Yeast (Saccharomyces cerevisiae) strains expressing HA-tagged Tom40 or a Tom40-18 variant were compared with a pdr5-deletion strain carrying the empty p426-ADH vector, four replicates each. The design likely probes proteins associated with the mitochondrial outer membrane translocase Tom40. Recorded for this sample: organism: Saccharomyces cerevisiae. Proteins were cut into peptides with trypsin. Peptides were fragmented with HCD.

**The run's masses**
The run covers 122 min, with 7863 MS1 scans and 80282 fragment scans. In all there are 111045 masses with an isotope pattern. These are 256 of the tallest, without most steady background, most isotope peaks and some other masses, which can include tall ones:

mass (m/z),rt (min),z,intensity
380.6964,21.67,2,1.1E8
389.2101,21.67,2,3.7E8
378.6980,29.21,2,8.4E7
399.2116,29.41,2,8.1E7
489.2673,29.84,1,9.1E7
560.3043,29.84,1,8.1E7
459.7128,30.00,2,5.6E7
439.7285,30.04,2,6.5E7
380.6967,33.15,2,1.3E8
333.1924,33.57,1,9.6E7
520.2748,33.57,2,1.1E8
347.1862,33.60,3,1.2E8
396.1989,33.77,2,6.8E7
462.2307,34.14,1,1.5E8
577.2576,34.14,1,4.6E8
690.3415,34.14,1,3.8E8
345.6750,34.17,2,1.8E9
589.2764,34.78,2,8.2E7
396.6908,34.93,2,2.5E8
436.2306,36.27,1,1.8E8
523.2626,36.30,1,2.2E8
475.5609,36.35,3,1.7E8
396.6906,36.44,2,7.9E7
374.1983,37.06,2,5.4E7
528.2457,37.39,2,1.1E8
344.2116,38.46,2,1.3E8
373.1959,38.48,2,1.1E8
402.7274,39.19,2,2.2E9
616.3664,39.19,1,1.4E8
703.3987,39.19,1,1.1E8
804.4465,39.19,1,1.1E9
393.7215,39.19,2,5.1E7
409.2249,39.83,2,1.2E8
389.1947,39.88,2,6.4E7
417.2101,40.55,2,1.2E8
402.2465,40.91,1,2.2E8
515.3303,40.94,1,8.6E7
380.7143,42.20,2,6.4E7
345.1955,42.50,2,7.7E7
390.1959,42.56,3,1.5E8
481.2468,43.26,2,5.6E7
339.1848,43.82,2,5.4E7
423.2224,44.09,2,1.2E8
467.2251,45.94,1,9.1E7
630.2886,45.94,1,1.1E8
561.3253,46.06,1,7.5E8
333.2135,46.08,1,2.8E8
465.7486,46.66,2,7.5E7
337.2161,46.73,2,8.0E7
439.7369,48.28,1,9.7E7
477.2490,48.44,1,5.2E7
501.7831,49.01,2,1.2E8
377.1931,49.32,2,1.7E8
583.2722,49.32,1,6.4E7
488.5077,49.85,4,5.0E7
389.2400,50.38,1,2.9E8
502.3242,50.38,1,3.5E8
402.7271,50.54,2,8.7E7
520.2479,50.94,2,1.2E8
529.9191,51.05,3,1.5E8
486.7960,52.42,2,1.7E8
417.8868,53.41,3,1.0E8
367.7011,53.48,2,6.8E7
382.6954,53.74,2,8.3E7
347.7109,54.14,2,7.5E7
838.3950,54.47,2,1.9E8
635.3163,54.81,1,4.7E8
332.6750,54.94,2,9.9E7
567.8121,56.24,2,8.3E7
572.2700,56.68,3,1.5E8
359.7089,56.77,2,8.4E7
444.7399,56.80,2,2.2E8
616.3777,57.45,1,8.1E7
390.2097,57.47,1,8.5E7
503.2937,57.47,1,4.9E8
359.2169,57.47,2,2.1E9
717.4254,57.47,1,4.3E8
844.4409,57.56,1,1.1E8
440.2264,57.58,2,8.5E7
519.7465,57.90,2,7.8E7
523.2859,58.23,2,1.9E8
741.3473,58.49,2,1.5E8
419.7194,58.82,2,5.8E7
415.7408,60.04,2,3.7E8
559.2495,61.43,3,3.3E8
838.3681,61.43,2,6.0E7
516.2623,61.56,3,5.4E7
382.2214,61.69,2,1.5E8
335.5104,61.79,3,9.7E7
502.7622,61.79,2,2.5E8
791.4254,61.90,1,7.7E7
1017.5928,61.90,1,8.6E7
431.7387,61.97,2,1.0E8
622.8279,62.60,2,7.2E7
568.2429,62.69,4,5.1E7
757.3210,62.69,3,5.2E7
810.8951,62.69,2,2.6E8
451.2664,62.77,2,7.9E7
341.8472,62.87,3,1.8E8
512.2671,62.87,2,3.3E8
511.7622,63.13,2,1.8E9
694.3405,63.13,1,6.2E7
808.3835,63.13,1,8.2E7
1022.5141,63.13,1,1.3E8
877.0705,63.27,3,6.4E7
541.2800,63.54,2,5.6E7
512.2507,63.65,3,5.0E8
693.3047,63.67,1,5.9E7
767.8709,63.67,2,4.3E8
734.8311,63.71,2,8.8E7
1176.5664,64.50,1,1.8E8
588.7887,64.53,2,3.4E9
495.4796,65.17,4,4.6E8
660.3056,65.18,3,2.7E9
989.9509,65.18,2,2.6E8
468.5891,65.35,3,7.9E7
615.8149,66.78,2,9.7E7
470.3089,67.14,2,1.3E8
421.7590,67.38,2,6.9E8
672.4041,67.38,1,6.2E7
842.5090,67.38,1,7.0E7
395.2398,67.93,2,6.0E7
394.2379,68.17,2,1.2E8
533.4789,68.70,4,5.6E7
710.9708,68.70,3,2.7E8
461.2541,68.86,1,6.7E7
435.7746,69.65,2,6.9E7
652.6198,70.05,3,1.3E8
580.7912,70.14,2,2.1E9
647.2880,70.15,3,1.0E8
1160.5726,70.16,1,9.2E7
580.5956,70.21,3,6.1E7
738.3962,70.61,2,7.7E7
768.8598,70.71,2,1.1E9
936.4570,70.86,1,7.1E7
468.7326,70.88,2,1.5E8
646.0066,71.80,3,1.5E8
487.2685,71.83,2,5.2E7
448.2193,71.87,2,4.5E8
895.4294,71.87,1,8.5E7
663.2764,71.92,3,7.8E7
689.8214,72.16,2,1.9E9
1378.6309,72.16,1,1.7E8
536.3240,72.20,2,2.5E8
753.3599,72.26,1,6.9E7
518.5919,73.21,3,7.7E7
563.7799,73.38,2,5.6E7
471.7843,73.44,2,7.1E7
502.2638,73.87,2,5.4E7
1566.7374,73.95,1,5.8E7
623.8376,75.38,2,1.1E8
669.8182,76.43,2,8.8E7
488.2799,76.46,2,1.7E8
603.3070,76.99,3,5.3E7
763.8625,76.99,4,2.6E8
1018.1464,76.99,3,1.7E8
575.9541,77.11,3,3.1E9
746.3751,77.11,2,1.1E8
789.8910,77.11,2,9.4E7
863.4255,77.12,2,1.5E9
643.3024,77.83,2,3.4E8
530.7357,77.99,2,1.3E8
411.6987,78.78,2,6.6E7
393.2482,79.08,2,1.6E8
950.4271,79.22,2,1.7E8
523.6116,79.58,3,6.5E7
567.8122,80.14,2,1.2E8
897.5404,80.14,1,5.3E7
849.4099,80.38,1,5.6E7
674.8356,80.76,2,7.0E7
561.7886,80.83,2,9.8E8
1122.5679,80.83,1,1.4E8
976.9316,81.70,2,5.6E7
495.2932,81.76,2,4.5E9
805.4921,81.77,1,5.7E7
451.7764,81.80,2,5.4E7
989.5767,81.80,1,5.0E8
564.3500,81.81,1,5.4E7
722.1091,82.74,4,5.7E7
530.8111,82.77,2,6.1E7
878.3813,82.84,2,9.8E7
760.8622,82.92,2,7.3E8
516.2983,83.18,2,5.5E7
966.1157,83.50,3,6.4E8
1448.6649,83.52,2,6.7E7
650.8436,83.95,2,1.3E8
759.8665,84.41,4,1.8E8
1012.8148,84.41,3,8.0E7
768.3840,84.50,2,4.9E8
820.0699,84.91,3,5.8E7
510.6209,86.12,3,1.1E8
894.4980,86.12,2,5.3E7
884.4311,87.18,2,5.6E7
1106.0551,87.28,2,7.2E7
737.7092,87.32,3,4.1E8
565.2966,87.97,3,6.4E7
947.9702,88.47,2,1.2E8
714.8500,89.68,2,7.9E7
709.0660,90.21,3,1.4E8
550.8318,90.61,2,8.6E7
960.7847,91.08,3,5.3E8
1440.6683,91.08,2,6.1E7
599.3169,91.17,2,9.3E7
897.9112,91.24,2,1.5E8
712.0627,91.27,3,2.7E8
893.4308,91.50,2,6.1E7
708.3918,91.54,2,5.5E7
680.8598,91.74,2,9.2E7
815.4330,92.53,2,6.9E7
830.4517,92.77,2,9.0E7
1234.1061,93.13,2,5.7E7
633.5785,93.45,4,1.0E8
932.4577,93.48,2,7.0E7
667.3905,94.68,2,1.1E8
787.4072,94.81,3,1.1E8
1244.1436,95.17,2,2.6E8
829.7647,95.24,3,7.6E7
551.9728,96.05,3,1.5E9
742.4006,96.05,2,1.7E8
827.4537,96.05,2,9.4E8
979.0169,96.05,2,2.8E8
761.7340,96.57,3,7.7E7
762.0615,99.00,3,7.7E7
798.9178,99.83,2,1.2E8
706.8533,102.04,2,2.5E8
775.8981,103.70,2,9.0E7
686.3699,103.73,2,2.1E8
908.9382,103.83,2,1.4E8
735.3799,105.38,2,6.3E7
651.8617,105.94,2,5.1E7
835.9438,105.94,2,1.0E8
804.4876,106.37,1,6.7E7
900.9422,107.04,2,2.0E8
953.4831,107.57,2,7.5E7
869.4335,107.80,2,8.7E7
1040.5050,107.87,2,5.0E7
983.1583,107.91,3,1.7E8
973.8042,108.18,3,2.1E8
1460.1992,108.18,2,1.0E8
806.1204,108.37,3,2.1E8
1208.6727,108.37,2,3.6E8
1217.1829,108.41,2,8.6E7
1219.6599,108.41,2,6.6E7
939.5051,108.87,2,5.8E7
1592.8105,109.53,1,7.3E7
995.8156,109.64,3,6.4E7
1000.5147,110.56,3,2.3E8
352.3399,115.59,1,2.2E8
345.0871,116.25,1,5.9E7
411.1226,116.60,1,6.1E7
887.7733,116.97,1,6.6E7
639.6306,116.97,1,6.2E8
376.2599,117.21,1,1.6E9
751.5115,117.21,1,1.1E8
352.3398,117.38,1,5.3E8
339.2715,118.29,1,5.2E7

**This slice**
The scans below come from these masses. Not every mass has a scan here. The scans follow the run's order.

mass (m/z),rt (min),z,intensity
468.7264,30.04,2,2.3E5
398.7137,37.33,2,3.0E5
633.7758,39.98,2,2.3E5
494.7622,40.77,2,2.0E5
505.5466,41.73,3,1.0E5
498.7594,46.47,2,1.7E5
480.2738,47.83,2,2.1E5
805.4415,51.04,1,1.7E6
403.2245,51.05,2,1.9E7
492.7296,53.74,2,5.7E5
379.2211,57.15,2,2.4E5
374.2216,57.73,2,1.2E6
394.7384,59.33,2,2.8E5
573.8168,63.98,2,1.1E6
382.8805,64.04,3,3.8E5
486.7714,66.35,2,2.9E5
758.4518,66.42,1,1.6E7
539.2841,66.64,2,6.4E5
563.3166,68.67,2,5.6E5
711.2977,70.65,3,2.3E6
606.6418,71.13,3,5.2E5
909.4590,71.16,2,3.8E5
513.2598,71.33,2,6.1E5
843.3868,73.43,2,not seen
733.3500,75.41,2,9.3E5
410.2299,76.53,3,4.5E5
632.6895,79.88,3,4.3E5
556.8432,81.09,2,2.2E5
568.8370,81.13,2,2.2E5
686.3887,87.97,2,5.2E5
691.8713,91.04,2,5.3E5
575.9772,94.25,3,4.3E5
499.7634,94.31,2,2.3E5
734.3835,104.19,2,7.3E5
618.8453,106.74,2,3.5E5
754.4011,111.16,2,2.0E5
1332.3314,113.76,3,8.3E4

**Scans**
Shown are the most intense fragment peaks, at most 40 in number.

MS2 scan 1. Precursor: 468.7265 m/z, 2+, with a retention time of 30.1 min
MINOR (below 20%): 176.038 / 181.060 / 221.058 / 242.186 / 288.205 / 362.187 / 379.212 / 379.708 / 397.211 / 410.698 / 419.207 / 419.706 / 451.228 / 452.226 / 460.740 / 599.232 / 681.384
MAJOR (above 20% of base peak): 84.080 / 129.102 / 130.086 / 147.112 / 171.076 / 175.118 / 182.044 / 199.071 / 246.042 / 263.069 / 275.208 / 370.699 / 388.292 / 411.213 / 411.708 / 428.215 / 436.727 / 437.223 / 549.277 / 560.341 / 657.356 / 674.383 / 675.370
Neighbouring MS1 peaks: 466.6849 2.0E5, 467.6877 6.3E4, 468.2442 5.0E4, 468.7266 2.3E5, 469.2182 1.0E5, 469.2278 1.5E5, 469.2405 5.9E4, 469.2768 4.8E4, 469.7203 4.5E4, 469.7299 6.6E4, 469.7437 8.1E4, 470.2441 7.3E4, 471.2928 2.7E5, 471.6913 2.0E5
Fragment matches:
mz,ion
147.112,y(1) +K
275.208,y(2) +K
388.292,y(3) +L
560.341,y(5) +GD
674.383,y(6) +N
411.213,y(7) 2+ +M[Oxidation]
263.069,b(2) +DM[Oxidation]
129.102,y(1)-H2O
130.086,y(1)-NH3
657.356,y(6)-NH3
379.212,y(7)-CH4SO 2+
199.071,b(2)-CH4SO
436.727,precursor-CH4SO 2+
84.080,Imm-K-NH3
Ranked matches:
- DM[Oxidation]NGDLKK (secure, 99%)

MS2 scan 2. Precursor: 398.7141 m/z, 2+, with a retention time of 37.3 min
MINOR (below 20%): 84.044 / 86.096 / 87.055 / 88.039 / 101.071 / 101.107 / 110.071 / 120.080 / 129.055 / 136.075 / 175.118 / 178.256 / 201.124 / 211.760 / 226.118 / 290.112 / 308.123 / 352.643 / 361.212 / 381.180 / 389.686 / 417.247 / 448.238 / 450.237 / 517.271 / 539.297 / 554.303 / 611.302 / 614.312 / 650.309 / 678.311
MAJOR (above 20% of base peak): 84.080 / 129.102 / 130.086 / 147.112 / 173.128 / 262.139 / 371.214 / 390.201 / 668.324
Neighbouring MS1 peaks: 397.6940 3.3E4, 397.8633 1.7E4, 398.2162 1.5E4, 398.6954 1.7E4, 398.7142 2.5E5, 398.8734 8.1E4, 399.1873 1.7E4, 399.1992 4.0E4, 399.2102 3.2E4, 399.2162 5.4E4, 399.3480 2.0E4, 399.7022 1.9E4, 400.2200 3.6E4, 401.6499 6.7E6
Fragment matches:
mz,ion
147.112,y(1) +K
262.139,y(2) +D
361.212,y(3) +V
448.238,y(4) +S
611.302,y(5) +Y
668.324,y(6) +G
650.309,b(6)
129.102,y(1)-H2O
130.086,y(1)-NH3
517.271,b(5)-H2O
101.107,a(1)
390.201,precursor-NH3 2+
290.112,GYS-H2O internal
308.123,GYS internal
84.080,Imm-K-NH3
88.039,Imm-D
136.075,Imm-Y
Ranked matches:
- KGYSVDK (secure, 99%)

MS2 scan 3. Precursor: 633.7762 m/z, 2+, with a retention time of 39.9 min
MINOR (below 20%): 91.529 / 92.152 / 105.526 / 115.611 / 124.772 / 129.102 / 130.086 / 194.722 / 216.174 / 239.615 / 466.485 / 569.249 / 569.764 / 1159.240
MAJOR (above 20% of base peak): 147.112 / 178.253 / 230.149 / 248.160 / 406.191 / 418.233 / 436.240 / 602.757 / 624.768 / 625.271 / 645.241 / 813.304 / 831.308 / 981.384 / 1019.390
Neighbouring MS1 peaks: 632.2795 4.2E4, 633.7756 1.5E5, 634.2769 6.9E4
Fragment matches:
mz,ion
147.112,y(1) +K
248.160,y(2) +T
436.240,y(4) +ST
981.384,y(9)
569.249,y(10) 2+ +R
645.241,b(5)
831.308,b(7) +AD
1019.390,b(9) +ST
129.102,y(1)-H2O
130.086,y(1)-NH3
230.149,y(2)-H2O
418.233,y(4)-H2O
813.304,b(7)-H2O
624.768,precursor-H2O 2+
625.271,precursor-NH3 2+
Ranked matches:
- ERDEDADSTTK (secure, 99%)

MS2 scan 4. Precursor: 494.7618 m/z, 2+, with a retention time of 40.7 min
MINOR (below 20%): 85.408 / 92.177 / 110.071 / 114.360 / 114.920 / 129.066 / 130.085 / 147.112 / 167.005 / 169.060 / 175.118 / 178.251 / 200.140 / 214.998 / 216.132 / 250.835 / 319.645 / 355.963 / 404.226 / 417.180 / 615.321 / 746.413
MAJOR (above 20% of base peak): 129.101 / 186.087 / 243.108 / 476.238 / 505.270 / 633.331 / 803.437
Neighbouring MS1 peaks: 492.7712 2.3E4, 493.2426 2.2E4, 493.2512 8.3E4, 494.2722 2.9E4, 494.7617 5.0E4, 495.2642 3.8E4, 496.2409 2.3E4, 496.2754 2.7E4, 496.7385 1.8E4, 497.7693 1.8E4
Fragment matches:
mz,ion
175.118,y(1) +R
404.226,y(3) +QT
505.270,y(4) +T
633.331,y(5) +Q
746.413,y(6) +I
803.437,y(7) +G
186.087,b(2) +GQ
243.108,b(3) +G
615.321,y(5)-H2O
169.060,b(2)-NH3
Ranked matches:
- GQGIQTQTR (secure, 99%)

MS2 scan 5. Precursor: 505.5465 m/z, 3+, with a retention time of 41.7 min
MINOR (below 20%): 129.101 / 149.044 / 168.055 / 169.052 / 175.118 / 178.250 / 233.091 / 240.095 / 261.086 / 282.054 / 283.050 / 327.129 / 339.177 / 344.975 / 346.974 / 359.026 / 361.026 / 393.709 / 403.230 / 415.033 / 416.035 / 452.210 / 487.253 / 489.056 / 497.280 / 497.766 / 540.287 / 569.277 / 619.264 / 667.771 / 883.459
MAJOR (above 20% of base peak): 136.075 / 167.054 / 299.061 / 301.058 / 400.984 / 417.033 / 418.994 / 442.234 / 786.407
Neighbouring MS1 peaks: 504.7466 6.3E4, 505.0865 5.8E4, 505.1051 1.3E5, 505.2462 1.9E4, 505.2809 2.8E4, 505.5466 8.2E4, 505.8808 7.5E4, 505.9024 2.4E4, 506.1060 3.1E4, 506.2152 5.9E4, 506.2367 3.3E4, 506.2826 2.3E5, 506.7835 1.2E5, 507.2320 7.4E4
Fragment matches:
mz,ion
175.118,y(1) +R
403.230,y(3) +LD
540.287,y(4) +H
339.177,y(5) 2+ +H
619.264,y(10) 2+
452.210,y(7)-H2O 2+
667.771,y(11)-NH3 2+
261.086,b(2)-NH3
136.075,Imm-Y
Ranked matches:
- YNSNDEDHHLDR (probable, 90%)

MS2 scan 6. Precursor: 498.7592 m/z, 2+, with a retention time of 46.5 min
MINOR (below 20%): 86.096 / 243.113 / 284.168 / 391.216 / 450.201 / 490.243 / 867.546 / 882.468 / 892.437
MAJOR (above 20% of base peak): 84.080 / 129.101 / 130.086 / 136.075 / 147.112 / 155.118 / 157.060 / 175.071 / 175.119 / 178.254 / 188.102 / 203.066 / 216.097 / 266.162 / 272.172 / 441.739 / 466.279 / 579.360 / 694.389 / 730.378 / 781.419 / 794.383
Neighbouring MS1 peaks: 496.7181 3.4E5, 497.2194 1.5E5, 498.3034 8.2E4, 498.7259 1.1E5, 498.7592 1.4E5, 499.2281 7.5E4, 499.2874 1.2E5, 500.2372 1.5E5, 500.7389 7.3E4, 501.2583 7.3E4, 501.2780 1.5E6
Fragment matches:
mz,ion
175.119,y(1) +R
466.279,y(3) +YK
579.360,y(4) +L
694.389,y(5) +D
781.419,y(6) +S
391.216,y(6) 2+
882.468,y(7) +T
441.739,y(7) 2+
216.097,b(2) +NT
188.102,a(2)
490.243,precursor-NH3 2+
175.071,SD-CO internal
203.066,SD internal
84.080,Imm-K-NH3
86.096,Imm-L/I
136.075,Imm-Y
Ranked matches:
- NTSDLYKR (secure, 99%)

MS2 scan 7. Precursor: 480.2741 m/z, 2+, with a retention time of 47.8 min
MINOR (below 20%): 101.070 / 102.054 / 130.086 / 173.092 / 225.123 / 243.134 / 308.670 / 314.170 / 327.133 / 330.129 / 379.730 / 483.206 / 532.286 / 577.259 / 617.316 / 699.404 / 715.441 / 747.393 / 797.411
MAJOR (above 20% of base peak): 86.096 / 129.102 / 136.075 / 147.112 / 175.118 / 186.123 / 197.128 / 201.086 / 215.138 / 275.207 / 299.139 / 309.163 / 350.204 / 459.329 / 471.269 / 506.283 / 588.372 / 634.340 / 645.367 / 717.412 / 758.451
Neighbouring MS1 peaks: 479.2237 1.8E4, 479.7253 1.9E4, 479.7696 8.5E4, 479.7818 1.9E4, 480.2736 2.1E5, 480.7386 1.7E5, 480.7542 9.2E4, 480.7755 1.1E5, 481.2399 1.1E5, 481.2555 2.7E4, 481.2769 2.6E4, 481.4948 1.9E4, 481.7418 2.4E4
Fragment matches:
mz,ion
147.112,y(1) +K
275.207,y(2) +K
459.329,y(4) +AI
588.372,y(5) +E
717.412,y(6) +E
243.134,b(2) +EI
129.102,y(1)-H2O
130.086,y(1)-NH3
699.404,y(6)-H2O
350.204,y(6)-H2O 2+
225.123,b(2)-H2O
483.206,b(4)-H2O
102.054,a(1)
215.138,a(2)
471.269,precursor-H2O 2+
173.092,EA-CO internal
201.086,EA internal
314.170,EAI internal
330.129,EEA internal
86.096,Imm-L/I
Ranked matches:
- EIEEAIKK (probable, 90%)

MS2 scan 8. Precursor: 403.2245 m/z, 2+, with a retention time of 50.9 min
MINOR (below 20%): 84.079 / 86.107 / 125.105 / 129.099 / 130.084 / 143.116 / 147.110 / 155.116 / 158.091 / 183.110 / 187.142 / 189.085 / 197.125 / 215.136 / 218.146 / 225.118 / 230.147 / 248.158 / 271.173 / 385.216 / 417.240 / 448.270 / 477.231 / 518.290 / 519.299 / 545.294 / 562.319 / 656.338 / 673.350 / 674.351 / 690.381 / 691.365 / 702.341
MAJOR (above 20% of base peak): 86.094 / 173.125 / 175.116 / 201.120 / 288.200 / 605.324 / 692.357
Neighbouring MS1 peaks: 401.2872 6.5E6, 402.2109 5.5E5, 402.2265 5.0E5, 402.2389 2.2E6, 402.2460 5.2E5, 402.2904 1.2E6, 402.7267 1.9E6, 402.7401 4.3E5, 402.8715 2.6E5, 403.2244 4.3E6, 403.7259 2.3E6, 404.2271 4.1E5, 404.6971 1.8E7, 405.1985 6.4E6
Fragment matches:
mz,ion
175.116,y(1) +R
288.200,y(2) +I
417.240,y(3) +E
518.290,y(4) +T
605.324,y(5) +S
692.357,y(6) +S
201.120,b(2) +LS
158.091,y(1)-NH3
271.173,y(2)-NH3
674.351,y(6)-H2O
183.110,b(2)-H2O
173.125,a(2)
189.085,ST internal
86.094,Imm-L/I
Ranked matches:
- LSSTEIR (probable, 95%)

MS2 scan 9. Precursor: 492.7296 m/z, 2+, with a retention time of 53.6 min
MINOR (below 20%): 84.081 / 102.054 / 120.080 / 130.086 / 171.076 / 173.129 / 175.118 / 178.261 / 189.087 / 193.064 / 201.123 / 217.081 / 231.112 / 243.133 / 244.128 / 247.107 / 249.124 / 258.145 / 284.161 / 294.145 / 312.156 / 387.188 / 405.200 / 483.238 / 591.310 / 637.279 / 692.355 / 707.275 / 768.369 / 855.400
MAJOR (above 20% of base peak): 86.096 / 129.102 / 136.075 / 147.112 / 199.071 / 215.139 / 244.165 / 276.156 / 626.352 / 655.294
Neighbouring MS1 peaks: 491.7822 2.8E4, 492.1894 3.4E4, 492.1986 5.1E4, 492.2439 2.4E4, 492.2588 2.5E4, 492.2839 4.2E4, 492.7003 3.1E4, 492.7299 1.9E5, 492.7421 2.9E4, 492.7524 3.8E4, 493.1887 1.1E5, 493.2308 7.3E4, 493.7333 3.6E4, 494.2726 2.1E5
Fragment matches:
mz,ion
147.112,y(1) +K
276.156,y(2) +E
405.200,y(3) +E
655.294,y(5) +YS
768.369,y(6) +I
855.400,y(7) +S
217.081,b(2) +ES
129.102,y(1)-H2O
130.086,y(1)-NH3
258.145,y(2)-H2O
387.188,y(3)-H2O
637.279,y(5)-H2O
199.071,b(2)-H2O
312.156,b(3)-H2O
102.054,a(1)
189.087,a(2)
173.129,SI-CO internal
201.123,SI internal
84.081,Imm-K-NH3
86.096,Imm-L/I
136.075,Imm-Y
Ranked matches:
- ESIYSEEK (secure, 99%)

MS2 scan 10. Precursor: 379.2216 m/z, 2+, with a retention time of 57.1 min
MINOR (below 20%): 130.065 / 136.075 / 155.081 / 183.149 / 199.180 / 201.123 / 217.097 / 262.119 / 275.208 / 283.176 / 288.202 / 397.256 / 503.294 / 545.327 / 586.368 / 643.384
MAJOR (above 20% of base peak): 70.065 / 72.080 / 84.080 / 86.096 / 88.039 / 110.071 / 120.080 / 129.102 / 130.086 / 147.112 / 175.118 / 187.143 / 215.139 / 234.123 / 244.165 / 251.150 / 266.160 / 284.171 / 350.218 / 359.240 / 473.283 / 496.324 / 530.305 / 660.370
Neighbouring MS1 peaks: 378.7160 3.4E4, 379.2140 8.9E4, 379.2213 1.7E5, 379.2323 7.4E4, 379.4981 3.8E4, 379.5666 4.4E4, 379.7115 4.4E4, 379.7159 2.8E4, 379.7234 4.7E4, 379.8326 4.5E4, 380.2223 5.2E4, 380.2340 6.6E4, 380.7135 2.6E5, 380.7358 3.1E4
Fragment matches: nothing assigned
Ranked matches: no reliable match

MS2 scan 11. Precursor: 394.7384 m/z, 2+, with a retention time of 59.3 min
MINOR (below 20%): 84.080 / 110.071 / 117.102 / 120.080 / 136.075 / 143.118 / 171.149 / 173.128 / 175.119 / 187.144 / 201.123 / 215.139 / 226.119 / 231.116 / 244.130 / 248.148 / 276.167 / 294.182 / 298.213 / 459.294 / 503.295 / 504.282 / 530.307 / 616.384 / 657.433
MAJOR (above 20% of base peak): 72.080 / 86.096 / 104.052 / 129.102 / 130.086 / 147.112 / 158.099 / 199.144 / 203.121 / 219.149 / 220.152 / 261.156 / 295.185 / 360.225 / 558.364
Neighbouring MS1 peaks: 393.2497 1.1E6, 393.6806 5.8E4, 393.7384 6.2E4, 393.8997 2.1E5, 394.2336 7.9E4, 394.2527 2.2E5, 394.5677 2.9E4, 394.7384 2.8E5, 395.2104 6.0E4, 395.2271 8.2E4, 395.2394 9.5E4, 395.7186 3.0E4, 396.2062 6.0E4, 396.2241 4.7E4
Fragment matches:
mz,ion
147.112,y(1) +K
261.156,y(2) +N
360.225,y(3) +V
459.294,y(4) +V
558.364,y(5) +V
657.433,y(6) +V
231.116,b(2) +MV
129.102,y(1)-H2O
130.086,y(1)-NH3
244.130,y(2)-NH3
203.121,a(2)
171.149,VV-CO internal
199.144,VV internal
298.213,VVV internal
72.080,Imm-V
84.080,Imm-K-NH3
104.052,Imm-M
Ranked matches:
- MVVVVNK (secure, 99%)

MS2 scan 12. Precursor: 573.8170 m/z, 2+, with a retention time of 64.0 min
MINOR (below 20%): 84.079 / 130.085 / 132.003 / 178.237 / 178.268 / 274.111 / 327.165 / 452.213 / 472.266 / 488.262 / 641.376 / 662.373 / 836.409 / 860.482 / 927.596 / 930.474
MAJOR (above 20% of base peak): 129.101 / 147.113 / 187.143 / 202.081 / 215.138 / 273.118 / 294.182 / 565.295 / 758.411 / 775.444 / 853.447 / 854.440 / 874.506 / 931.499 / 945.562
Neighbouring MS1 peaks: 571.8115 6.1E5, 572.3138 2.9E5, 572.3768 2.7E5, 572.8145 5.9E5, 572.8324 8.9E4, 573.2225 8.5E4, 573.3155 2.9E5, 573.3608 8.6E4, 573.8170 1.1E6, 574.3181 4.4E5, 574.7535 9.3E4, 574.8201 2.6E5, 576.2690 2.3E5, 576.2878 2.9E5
Fragment matches:
mz,ion
147.113,y(1) +K
294.182,y(2) +F
662.373,y(5) +RPD
775.444,y(6) +I
874.506,y(7) +V
945.562,y(8) +A
202.081,b(2) +SN
273.118,b(3) +A
641.376,b(6) +VIR
853.447,b(8) +PD
129.101,y(1)-H2O
130.085,y(1)-NH3
758.411,y(6)-NH3
836.409,b(8)-NH3
565.295,precursor-NH3 2+
84.079,Imm-K-NH3
Ranked matches:
- SNAVIRPDFK (secure, 99%)

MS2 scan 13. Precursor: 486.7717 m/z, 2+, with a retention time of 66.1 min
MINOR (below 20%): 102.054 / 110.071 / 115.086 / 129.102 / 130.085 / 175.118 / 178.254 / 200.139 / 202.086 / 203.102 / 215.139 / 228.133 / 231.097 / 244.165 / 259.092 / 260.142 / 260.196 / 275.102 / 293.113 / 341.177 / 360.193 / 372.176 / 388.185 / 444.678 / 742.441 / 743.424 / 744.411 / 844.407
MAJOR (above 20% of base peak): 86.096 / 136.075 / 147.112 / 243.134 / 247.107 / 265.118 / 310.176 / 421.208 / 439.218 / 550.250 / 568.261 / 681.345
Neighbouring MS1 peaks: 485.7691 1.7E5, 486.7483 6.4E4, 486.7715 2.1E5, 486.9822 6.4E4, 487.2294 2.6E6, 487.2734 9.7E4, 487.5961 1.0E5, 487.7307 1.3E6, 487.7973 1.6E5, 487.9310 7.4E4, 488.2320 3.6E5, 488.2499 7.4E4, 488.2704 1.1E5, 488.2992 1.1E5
Fragment matches:
mz,ion
147.112,y(1) +K
244.165,y(2) +P
742.441,y(7)
231.097,b(2) +TE
129.102,y(1)-H2O
130.085,y(1)-NH3
203.102,a(2)
86.096,Imm-L/I
102.054,Imm-E
Ranked matches:
- TESIANIPK (probable, 90%)

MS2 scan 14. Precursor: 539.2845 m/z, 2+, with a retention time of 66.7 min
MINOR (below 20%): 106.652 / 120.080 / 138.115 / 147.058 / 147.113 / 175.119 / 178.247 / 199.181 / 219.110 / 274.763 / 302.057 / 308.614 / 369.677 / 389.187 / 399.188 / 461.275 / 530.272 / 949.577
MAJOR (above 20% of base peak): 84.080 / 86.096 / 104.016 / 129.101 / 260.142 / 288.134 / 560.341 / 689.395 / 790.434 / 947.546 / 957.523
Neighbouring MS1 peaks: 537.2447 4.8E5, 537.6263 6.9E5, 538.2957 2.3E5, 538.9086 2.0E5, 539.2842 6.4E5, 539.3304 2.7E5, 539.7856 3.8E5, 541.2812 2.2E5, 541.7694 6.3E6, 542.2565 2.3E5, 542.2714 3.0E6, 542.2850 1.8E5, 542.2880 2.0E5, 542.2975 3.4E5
Fragment matches:
mz,ion
147.113,y(1) +K
461.275,y(4) +SNL
560.341,y(5) +V
689.395,y(6) +E
790.434,y(7) +T
288.134,b(2) +C[+71.0371]L
389.187,b(3) +T
147.058,a(1)
260.142,a(2)
84.080,Imm-K-NH3
86.096,Imm-L/I
Ranked matches:
- C[+71.0371]LTEVSNLK (probable, 90%)

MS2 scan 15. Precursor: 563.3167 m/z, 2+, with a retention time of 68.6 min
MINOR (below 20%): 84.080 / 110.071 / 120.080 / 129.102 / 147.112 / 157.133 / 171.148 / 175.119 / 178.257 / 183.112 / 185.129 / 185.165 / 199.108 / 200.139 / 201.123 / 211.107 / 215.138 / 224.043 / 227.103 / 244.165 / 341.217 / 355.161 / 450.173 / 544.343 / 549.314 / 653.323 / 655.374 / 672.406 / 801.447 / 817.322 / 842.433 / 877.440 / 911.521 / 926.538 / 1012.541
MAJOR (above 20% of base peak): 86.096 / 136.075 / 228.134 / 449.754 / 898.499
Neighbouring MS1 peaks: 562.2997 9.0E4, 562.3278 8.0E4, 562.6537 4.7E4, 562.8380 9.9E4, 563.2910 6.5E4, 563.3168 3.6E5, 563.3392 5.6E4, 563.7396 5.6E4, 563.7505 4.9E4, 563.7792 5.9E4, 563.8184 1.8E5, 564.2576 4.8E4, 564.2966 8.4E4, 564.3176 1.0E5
Fragment matches:
mz,ion
147.112,y(1) +K
544.343,y(5)
672.406,y(6) +Q
801.447,y(7) +E
898.499,y(8) +P
449.754,y(8) 2+
1012.541,y(9) +N
228.134,b(2) +LN
129.102,y(1)-H2O
655.374,y(6)-NH3
211.107,b(2)-NH3
200.139,a(2)
199.108,PE-CO internal
227.103,PE internal
355.161,PEQ internal
653.323,PEQLNA internal
84.080,Imm-K-NH3
86.096,Imm-L/I
Ranked matches:
- LNPEQLNAVK (secure, 99%)

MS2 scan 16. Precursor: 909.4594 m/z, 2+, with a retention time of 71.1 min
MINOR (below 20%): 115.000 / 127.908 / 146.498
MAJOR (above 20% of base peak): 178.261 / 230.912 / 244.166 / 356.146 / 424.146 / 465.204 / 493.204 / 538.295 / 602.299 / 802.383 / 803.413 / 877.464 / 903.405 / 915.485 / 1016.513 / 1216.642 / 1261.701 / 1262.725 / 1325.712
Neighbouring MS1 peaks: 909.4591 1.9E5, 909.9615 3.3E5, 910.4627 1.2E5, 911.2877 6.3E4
Fragment matches:
mz,ion
244.166,y(2) +PK
602.299,y(5) +PM[Oxidation]N
802.383,y(7) +EA
1016.513,y(9) +LT
1325.712,y(12) +PVL
356.146,b(3) +PEE
493.204,b(4) +H
915.485,b(8)
1216.642,b(11) +TEA
877.464,precursor-CH4SO 2+
Ranked matches:
- PEEHPVLLTEAPM[Oxidation]NPK (probable, 90%)

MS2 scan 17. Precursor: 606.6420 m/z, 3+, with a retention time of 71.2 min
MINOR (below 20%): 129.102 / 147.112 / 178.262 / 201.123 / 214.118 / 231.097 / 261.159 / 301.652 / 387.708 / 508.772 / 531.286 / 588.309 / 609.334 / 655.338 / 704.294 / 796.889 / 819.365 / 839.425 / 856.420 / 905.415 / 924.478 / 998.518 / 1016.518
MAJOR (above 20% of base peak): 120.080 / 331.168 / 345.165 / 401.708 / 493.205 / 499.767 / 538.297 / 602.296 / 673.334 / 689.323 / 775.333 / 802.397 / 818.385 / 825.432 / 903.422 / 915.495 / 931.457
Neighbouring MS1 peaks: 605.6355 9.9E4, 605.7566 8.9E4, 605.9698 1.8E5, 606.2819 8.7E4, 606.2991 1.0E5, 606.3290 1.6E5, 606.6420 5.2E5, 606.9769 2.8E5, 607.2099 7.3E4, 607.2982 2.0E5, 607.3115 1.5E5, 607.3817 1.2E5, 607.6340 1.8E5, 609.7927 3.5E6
Same neutral mass as scan 16, at another charge and at about the same time. Shared peaks include that scan's b(4), b(8), y(5) and y(9).
Fragment matches:
mz,ion
147.112,y(1) +K
602.296,y(5)
301.652,y(5) 2+
673.334,y(6) +A
903.422,y(8) +TE
1016.518,y(9) +L
493.205,b(4)
689.323,b(6) +PV
345.165,b(6) 2+
802.397,b(7) +L
401.708,b(7) 2+
915.495,b(8) +L
508.772,b(9) 2+ +T
129.102,y(1)-H2O
538.297,y(5)-CH4SO
609.334,y(6)-CH4SO
839.425,y(8)-CH4SO
998.518,b(9)-H2O
499.767,b(9)-H2O 2+
231.097,TE internal
Ranked matches:
- PEEHPVLLTEAPM[Oxidation]NPK (secure, 99%)

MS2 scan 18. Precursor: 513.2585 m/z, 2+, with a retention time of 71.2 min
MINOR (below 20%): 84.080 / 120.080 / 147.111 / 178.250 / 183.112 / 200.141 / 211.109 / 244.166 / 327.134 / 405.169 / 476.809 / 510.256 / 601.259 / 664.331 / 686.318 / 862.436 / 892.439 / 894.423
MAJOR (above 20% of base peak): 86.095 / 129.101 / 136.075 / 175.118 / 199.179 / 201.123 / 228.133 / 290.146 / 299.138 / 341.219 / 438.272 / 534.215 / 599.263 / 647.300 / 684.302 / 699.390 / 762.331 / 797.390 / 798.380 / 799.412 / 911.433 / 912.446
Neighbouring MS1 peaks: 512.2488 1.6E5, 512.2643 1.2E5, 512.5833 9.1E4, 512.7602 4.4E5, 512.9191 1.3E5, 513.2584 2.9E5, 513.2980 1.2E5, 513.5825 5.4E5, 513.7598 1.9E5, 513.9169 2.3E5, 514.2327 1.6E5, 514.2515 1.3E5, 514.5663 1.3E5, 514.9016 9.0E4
Fragment matches:
mz,ion
147.111,y(1) +K
244.166,y(2) +P
341.219,y(3) +P
438.272,y(4) +P
699.390,y(6) +FN
862.436,y(7) +Y
327.134,b(2) +YY
129.101,y(1)-H2O
299.138,a(2)
84.080,Imm-K-NH3
120.080,Imm-F
136.075,Imm-Y
Ranked matches:
- YYFNPPPK (secure, 99%)

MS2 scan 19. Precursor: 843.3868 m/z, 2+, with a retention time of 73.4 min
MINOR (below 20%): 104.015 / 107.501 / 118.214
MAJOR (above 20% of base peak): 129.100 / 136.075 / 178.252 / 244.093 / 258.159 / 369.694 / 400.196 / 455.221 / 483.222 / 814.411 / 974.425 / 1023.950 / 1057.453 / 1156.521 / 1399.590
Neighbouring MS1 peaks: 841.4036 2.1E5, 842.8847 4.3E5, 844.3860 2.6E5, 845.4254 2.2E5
Fragment matches:
mz,ion
1057.453,y(9)
1156.521,y(10) +V
1399.590,y(12) +NE
400.196,b(3) +WVN
258.159,a(2)
244.093,NE internal
136.075,Imm-Y
Ranked matches:
- WVNEVNEGSVSC[+71.0371]YK picked at isotope +1 (favoured, 65%)

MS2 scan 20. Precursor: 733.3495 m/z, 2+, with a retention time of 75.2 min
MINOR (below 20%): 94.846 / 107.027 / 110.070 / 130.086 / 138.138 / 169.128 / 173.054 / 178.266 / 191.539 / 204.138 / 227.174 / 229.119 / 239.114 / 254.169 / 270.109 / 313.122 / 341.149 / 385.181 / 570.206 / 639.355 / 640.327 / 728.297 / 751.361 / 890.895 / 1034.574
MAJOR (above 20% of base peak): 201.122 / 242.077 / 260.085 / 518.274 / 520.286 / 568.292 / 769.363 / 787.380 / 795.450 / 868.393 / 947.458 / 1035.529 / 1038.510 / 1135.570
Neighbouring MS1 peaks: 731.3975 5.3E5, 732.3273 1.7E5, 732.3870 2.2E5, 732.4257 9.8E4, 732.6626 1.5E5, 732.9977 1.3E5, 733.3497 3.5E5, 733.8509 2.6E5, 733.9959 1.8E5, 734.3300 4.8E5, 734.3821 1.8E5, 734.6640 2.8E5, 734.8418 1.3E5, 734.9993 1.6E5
Fragment matches:
mz,ion
639.355,y(5)
795.450,y(7) +GV
1038.510,y(10) +GDA
1135.570,y(11) +P
568.292,y(11) 2+
173.054,b(2) +DG
260.085,b(3) +S
728.297,b(9)
242.077,b(3)-H2O
270.109,PGD internal
Ranked matches:
- DGSAPGDAGVSYLTR (secure, 99%)

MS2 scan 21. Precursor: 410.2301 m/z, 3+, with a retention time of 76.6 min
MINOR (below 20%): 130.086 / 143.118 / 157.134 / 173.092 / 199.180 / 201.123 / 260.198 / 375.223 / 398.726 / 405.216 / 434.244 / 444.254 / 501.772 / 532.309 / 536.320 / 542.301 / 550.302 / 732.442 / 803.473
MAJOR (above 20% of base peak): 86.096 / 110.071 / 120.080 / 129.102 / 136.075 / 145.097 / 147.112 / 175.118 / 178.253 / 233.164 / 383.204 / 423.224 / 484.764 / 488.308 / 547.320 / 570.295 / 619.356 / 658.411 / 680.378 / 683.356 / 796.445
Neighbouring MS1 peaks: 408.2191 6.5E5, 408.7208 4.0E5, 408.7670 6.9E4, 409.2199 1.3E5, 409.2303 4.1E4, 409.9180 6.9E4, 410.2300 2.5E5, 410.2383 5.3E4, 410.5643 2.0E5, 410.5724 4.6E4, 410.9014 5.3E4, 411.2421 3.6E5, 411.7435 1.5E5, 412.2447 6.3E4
Fragment matches:
mz,ion
147.112,y(1) +K
536.320,y(4) +NFK
683.356,y(5) +M[Oxidation]
796.445,y(6) +I
398.726,y(6) 2+
434.244,y(7) 2+ +A
484.764,y(8) 2+ +T
129.102,y(1)-H2O
130.086,y(1)-NH3
619.356,y(5)-CH4SO
732.442,y(6)-CH4SO
233.164,a(2)
86.096,Imm-L/I
120.080,Imm-F
Ranked matches:
- LFTAIM[Oxidation]NFKK (secure, 99%)

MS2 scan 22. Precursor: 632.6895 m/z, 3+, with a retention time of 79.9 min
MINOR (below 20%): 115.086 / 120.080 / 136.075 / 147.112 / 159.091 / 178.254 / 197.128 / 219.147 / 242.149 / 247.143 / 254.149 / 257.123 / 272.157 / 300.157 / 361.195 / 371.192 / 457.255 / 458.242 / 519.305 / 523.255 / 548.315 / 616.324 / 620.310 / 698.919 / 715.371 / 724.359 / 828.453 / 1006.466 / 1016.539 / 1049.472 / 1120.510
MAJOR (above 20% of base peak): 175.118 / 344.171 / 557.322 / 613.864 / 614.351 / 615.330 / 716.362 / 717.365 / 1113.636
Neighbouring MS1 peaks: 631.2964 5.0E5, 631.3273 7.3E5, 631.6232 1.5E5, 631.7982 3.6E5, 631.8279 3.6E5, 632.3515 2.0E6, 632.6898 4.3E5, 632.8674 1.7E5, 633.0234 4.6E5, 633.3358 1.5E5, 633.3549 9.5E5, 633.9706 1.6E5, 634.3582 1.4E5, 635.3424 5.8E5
Fragment matches:
mz,ion
175.118,y(1) +R
1113.636,y(12)
557.322,y(12) 2+
613.864,y(13) 2+ +L
698.919,y(15) 2+ +GI
242.149,b(3) +AAV
371.192,b(4) +E
548.315,y(12)-H2O 2+
115.086,a(2)
300.157,AVE internal
Ranked matches:
- AAVEEGILPGGGTALVKASR (probable, 90%)

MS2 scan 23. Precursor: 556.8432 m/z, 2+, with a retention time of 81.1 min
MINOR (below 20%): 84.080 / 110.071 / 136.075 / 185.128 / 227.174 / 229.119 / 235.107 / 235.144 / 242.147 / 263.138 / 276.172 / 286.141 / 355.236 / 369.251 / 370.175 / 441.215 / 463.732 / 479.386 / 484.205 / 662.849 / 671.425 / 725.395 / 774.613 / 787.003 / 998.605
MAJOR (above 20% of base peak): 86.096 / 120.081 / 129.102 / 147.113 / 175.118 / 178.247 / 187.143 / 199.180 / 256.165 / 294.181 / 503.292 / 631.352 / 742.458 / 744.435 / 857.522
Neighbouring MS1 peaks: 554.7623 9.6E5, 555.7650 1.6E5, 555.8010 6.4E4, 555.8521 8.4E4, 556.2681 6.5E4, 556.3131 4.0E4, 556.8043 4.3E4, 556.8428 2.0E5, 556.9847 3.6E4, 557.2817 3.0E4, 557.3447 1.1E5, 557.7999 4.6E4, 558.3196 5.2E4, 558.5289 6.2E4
Fragment matches:
mz,ion
175.118,y(1) +R
503.292,y(4) +TNI
631.352,y(5) +Q
744.435,y(6) +L
857.522,y(7) +L
256.165,b(3) +AAI
369.251,b(4) +L
185.128,AI internal
199.180,IL-CO internal
227.174,IL internal
242.147,LQ internal
355.236,LLQ internal
86.096,Imm-L/I
Ranked matches:
- AAILLQTNIR (secure, 99%)

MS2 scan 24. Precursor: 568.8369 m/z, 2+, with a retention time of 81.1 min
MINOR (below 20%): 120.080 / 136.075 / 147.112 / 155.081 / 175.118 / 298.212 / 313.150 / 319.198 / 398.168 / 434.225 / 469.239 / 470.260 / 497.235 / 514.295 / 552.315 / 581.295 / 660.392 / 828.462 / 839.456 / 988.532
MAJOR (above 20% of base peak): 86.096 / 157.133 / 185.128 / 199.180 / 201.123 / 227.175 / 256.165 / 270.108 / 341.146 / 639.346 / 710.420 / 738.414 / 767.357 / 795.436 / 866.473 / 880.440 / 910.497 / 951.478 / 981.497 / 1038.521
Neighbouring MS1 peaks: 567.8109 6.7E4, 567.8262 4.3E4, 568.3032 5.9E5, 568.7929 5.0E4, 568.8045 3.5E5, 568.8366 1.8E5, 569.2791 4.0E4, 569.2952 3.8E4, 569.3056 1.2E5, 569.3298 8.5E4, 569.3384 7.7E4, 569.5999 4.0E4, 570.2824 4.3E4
Fragment matches:
mz,ion
175.118,y(1) +R
514.295,y(4) +PEI
710.420,y(6) +PV
839.456,y(7) +E
910.497,y(8) +A
227.175,b(2) +LL
298.212,b(3) +A
199.180,a(2)
86.096,Imm-L/I
Ranked matches:
- LLAEPVPEIR (secure, 99%)

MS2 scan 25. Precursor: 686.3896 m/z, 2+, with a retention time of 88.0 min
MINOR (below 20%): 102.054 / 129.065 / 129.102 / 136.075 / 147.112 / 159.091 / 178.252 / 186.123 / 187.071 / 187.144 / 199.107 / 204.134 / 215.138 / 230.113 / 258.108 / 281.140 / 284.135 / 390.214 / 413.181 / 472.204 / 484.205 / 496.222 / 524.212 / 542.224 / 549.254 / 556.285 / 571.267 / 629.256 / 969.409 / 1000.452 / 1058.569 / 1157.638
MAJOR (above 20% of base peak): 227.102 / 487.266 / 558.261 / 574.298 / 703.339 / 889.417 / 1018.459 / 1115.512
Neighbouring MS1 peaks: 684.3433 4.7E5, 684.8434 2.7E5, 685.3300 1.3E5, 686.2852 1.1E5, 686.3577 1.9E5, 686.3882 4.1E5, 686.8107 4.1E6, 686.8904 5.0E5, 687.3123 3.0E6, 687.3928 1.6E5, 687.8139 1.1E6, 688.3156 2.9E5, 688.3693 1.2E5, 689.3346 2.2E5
Fragment matches:
mz,ion
147.112,y(1) +K
1058.569,y(9)
1157.638,y(10) +V
215.138,b(2) +TL
129.102,y(1)-H2O
187.144,a(2)
102.054,Imm-E
Ranked matches:
- TLVDQEVVVELK (probable, 90%)

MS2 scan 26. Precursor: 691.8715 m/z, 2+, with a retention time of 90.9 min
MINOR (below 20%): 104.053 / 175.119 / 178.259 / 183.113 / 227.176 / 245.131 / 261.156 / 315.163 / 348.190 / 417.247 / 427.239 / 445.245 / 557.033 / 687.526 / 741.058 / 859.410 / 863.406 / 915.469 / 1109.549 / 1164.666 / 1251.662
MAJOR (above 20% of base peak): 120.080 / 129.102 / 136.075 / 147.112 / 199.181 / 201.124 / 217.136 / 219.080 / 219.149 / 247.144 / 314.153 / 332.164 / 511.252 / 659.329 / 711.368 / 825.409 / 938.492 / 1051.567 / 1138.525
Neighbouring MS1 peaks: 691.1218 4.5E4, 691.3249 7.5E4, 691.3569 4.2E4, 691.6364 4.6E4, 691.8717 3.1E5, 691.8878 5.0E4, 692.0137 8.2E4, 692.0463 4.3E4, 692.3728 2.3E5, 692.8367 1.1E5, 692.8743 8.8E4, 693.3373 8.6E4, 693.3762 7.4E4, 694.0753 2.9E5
Fragment matches:
mz,ion
147.112,y(1) +K
261.156,y(2) +N
348.190,y(3) +S
511.252,y(4) +Y
711.368,y(6) +TV
825.409,y(7) +N
938.492,y(8) +I
1164.666,y(10) +LI
219.080,b(2) +MS
332.164,b(3) +L
445.245,b(4) +I
129.102,y(1)-H2O
314.153,b(3)-H2O
427.239,b(4)-H2O
183.113,SL-H2O internal
199.181,LI-CO internal
201.124,SL internal
227.176,LI internal
104.053,Imm-M
136.075,Imm-Y
Ranked matches:
- MSLIINTVYSNK (secure, 99%)

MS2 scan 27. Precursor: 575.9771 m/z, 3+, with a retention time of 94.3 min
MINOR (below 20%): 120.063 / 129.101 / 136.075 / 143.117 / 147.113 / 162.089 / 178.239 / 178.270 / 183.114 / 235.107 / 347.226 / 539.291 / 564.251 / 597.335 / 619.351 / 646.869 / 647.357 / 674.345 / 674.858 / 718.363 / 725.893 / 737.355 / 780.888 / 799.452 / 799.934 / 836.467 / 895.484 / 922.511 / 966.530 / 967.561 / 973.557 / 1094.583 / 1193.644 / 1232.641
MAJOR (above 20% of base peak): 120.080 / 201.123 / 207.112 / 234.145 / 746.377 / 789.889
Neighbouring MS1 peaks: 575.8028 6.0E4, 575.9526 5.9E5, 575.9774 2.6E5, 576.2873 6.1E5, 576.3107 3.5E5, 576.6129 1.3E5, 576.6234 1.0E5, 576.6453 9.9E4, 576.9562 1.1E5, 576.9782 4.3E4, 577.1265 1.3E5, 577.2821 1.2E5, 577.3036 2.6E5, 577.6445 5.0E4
Fragment matches:
mz,ion
147.113,y(1) +K
619.351,y(5)
895.484,y(7) +YL
966.530,y(8) +A
1094.583,y(9) +Q
1193.644,y(10) +V
597.335,y(10) 2+
646.869,y(11) 2+ +V
725.893,y(13) 2+ +GT
129.101,y(1)-H2O
539.291,y(9)-NH3 2+
120.080,Imm-F
136.075,Imm-Y
Ranked matches:
- GAFGTVVQAYLTQDKK (secure, 99%)

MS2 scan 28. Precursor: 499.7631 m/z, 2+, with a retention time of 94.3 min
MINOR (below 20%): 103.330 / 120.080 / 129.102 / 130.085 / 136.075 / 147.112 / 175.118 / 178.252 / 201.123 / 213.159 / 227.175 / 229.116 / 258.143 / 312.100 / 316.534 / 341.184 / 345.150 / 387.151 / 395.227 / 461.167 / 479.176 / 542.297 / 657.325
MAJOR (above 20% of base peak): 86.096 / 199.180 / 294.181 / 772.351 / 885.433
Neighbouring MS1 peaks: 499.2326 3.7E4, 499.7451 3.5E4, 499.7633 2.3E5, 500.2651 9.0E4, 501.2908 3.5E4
Fragment matches:
mz,ion
147.112,y(1) +K
294.181,y(2) +F
395.227,y(3) +T
542.297,y(4) +F
657.325,y(5) +D
772.351,y(6) +D
885.433,y(7) +L
227.175,b(2) +LL
129.102,y(1)-H2O
130.085,y(1)-NH3
199.180,a(2)
201.123,LD-CO internal
229.116,LD internal
479.176,DDFT internal
86.096,Imm-L/I
120.080,Imm-F
Ranked matches:
- LLDDFTFK (secure, 99%)

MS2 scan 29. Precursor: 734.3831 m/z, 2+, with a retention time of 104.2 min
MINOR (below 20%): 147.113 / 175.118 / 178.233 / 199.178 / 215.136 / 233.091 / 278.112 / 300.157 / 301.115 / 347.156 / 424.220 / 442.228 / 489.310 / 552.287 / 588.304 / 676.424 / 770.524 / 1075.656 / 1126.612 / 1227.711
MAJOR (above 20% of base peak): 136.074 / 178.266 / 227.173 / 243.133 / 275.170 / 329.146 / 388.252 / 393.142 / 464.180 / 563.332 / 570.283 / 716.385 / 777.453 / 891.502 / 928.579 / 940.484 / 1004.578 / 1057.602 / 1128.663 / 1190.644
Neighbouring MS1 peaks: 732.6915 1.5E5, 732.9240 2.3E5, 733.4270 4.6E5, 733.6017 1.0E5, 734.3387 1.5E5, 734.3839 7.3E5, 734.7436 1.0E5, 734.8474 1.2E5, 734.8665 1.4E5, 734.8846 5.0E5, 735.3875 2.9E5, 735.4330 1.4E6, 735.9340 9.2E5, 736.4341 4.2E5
Fragment matches:
mz,ion
175.118,y(1) +R
563.332,y(4) +FQL
676.424,y(5) +I
777.453,y(6) +T
891.502,y(7) +N
1004.578,y(8) +I
1190.644,y(10) +DA
278.112,b(2) +YN
393.142,b(3) +D
464.180,b(4) +A
1057.602,y(9)-H2O
215.136,TI internal
300.157,DAI internal
301.115,NDA internal
136.074,Imm-Y
Ranked matches:
- YNDAINTIFQLR (secure, 99%)

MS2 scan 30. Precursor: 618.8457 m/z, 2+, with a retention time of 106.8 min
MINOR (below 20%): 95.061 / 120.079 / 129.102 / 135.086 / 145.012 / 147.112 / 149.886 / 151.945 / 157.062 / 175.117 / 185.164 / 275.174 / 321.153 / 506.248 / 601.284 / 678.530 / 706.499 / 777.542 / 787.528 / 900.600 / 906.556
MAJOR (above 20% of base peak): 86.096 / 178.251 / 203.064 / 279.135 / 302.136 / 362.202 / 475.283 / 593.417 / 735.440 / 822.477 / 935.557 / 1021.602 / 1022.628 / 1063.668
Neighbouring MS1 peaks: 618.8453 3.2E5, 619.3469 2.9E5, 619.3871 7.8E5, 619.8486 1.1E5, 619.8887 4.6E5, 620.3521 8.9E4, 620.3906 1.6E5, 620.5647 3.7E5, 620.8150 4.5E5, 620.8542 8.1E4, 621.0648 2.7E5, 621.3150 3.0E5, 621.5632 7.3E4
Fragment matches:
mz,ion
147.112,y(1) +K
275.174,y(2) +Q
362.202,y(3) +S
475.283,y(4) +L
735.440,y(6) +FL
822.477,y(7) +S
935.557,y(8) +I
203.064,b(2) +SD
302.136,b(3) +V
129.102,y(1)-H2O
86.096,Imm-L/I
120.079,Imm-F
Ranked matches:
- SDVISFLLSQK (secure, 99%)

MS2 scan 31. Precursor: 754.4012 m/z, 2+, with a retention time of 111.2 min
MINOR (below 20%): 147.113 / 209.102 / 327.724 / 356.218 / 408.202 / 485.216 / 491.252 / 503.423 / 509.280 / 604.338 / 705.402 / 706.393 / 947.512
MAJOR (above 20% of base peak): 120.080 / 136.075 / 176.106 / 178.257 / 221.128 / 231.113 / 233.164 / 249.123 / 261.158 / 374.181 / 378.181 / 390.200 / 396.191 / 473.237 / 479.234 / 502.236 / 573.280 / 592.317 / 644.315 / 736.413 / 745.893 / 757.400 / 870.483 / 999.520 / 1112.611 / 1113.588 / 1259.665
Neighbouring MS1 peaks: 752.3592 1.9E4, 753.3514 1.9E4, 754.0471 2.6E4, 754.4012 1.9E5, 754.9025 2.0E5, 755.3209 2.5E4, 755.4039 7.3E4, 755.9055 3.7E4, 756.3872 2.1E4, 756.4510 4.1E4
Fragment matches:
mz,ion
374.181,y(3) +HAF
502.236,y(4) +Q
573.280,y(5) +A
644.315,y(6) +A
757.400,y(7) +L
870.483,y(8) +I
999.520,y(9) +E
1112.611,y(10) +L
1259.665,y(11) +F
249.123,b(2) +FT
396.191,b(3) +F
509.280,b(4) +L
485.216,y(4)-NH3
231.113,b(2)-H2O
378.181,b(3)-H2O
221.128,a(2)
745.893,precursor-NH3 2+
209.102,HA internal
233.164,FL-CO internal
261.158,FL internal
356.218,LEI internal
390.200,FLE internal
491.252,TFLE internal
120.080,Imm-F
Ranked matches:
- FTFLEILAAQHAF (secure, 99%)

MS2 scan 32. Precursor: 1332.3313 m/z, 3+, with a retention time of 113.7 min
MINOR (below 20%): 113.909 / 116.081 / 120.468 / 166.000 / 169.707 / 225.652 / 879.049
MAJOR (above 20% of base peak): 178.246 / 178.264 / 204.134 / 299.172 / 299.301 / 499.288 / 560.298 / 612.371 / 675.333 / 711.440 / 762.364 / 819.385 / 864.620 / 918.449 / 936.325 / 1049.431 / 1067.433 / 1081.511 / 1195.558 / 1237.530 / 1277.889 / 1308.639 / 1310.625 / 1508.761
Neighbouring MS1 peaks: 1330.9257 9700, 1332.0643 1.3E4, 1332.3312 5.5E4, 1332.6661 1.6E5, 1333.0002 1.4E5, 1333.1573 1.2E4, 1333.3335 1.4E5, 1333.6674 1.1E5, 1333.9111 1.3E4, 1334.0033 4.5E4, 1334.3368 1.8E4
Fragment matches:
mz,ion
204.134,y(2) +GK
560.298,y(5) +DLQ
675.333,y(6) +D
762.364,y(7) +S
819.385,y(8) +G
918.449,y(9) +V
1081.511,y(10) +Y
1195.558,y(11) +N
1308.639,y(12) +L
1508.761,y(14) +SL
299.172,b(3) +VAQ
499.288,b(5) +SL
612.371,b(6) +I
711.440,b(7) +V
Ranked matches:
- VAQSLIVPTNTGNM[Oxidation]YTASVYAAFASLLNYVGSDDLQGK (probable, 90%)

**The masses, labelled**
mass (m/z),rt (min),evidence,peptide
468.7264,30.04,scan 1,DM[Oxidation]NGDLKK
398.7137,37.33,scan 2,KGYSVDK
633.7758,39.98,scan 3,ERDEDADSTTK
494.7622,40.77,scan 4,GQGIQTQTR
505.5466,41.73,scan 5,YNSNDEDHHLDR
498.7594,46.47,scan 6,NTSDLYKR
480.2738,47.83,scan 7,EIEEAIKK
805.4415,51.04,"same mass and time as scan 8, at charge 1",LSSTEIR
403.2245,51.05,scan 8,LSSTEIR
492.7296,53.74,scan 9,ESIYSEEK
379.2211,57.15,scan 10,unknown
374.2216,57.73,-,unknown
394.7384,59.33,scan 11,MVVVVNK
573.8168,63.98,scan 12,SNAVIRPDFK
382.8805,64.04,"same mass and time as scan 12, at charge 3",SNAVIRPDFK
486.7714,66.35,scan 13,TESIANIPK
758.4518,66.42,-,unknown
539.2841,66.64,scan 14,C[+71.0371]LTEVSNLK
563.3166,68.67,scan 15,LNPEQLNAVK
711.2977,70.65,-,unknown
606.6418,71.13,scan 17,PEEHPVLLTEAPM[Oxidation]NPK
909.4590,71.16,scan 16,PEEHPVLLTEAPM[Oxidation]NPK
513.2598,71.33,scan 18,YYFNPPPK
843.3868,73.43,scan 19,WVNEVNEGSVSC[+71.0371]YK picked at isotope +1 (uncertain)
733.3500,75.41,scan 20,DGSAPGDAGVSYLTR
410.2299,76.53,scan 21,LFTAIM[Oxidation]NFKK
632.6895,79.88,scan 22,AAVEEGILPGGGTALVKASR
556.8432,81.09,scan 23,AAILLQTNIR
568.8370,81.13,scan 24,LLAEPVPEIR
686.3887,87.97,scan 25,TLVDQEVVVELK
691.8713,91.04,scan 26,MSLIINTVYSNK
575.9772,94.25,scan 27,GAFGTVVQAYLTQDKK
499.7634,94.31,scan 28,LLDDFTFK
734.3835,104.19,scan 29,YNDAINTIFQLR
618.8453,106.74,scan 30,SDVISFLLSQK
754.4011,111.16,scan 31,FTFLEILAAQHAF
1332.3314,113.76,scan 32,VAQSLIVPTNTGNM[Oxidation]YTASVYAAFASLLNYVGSDDLQGK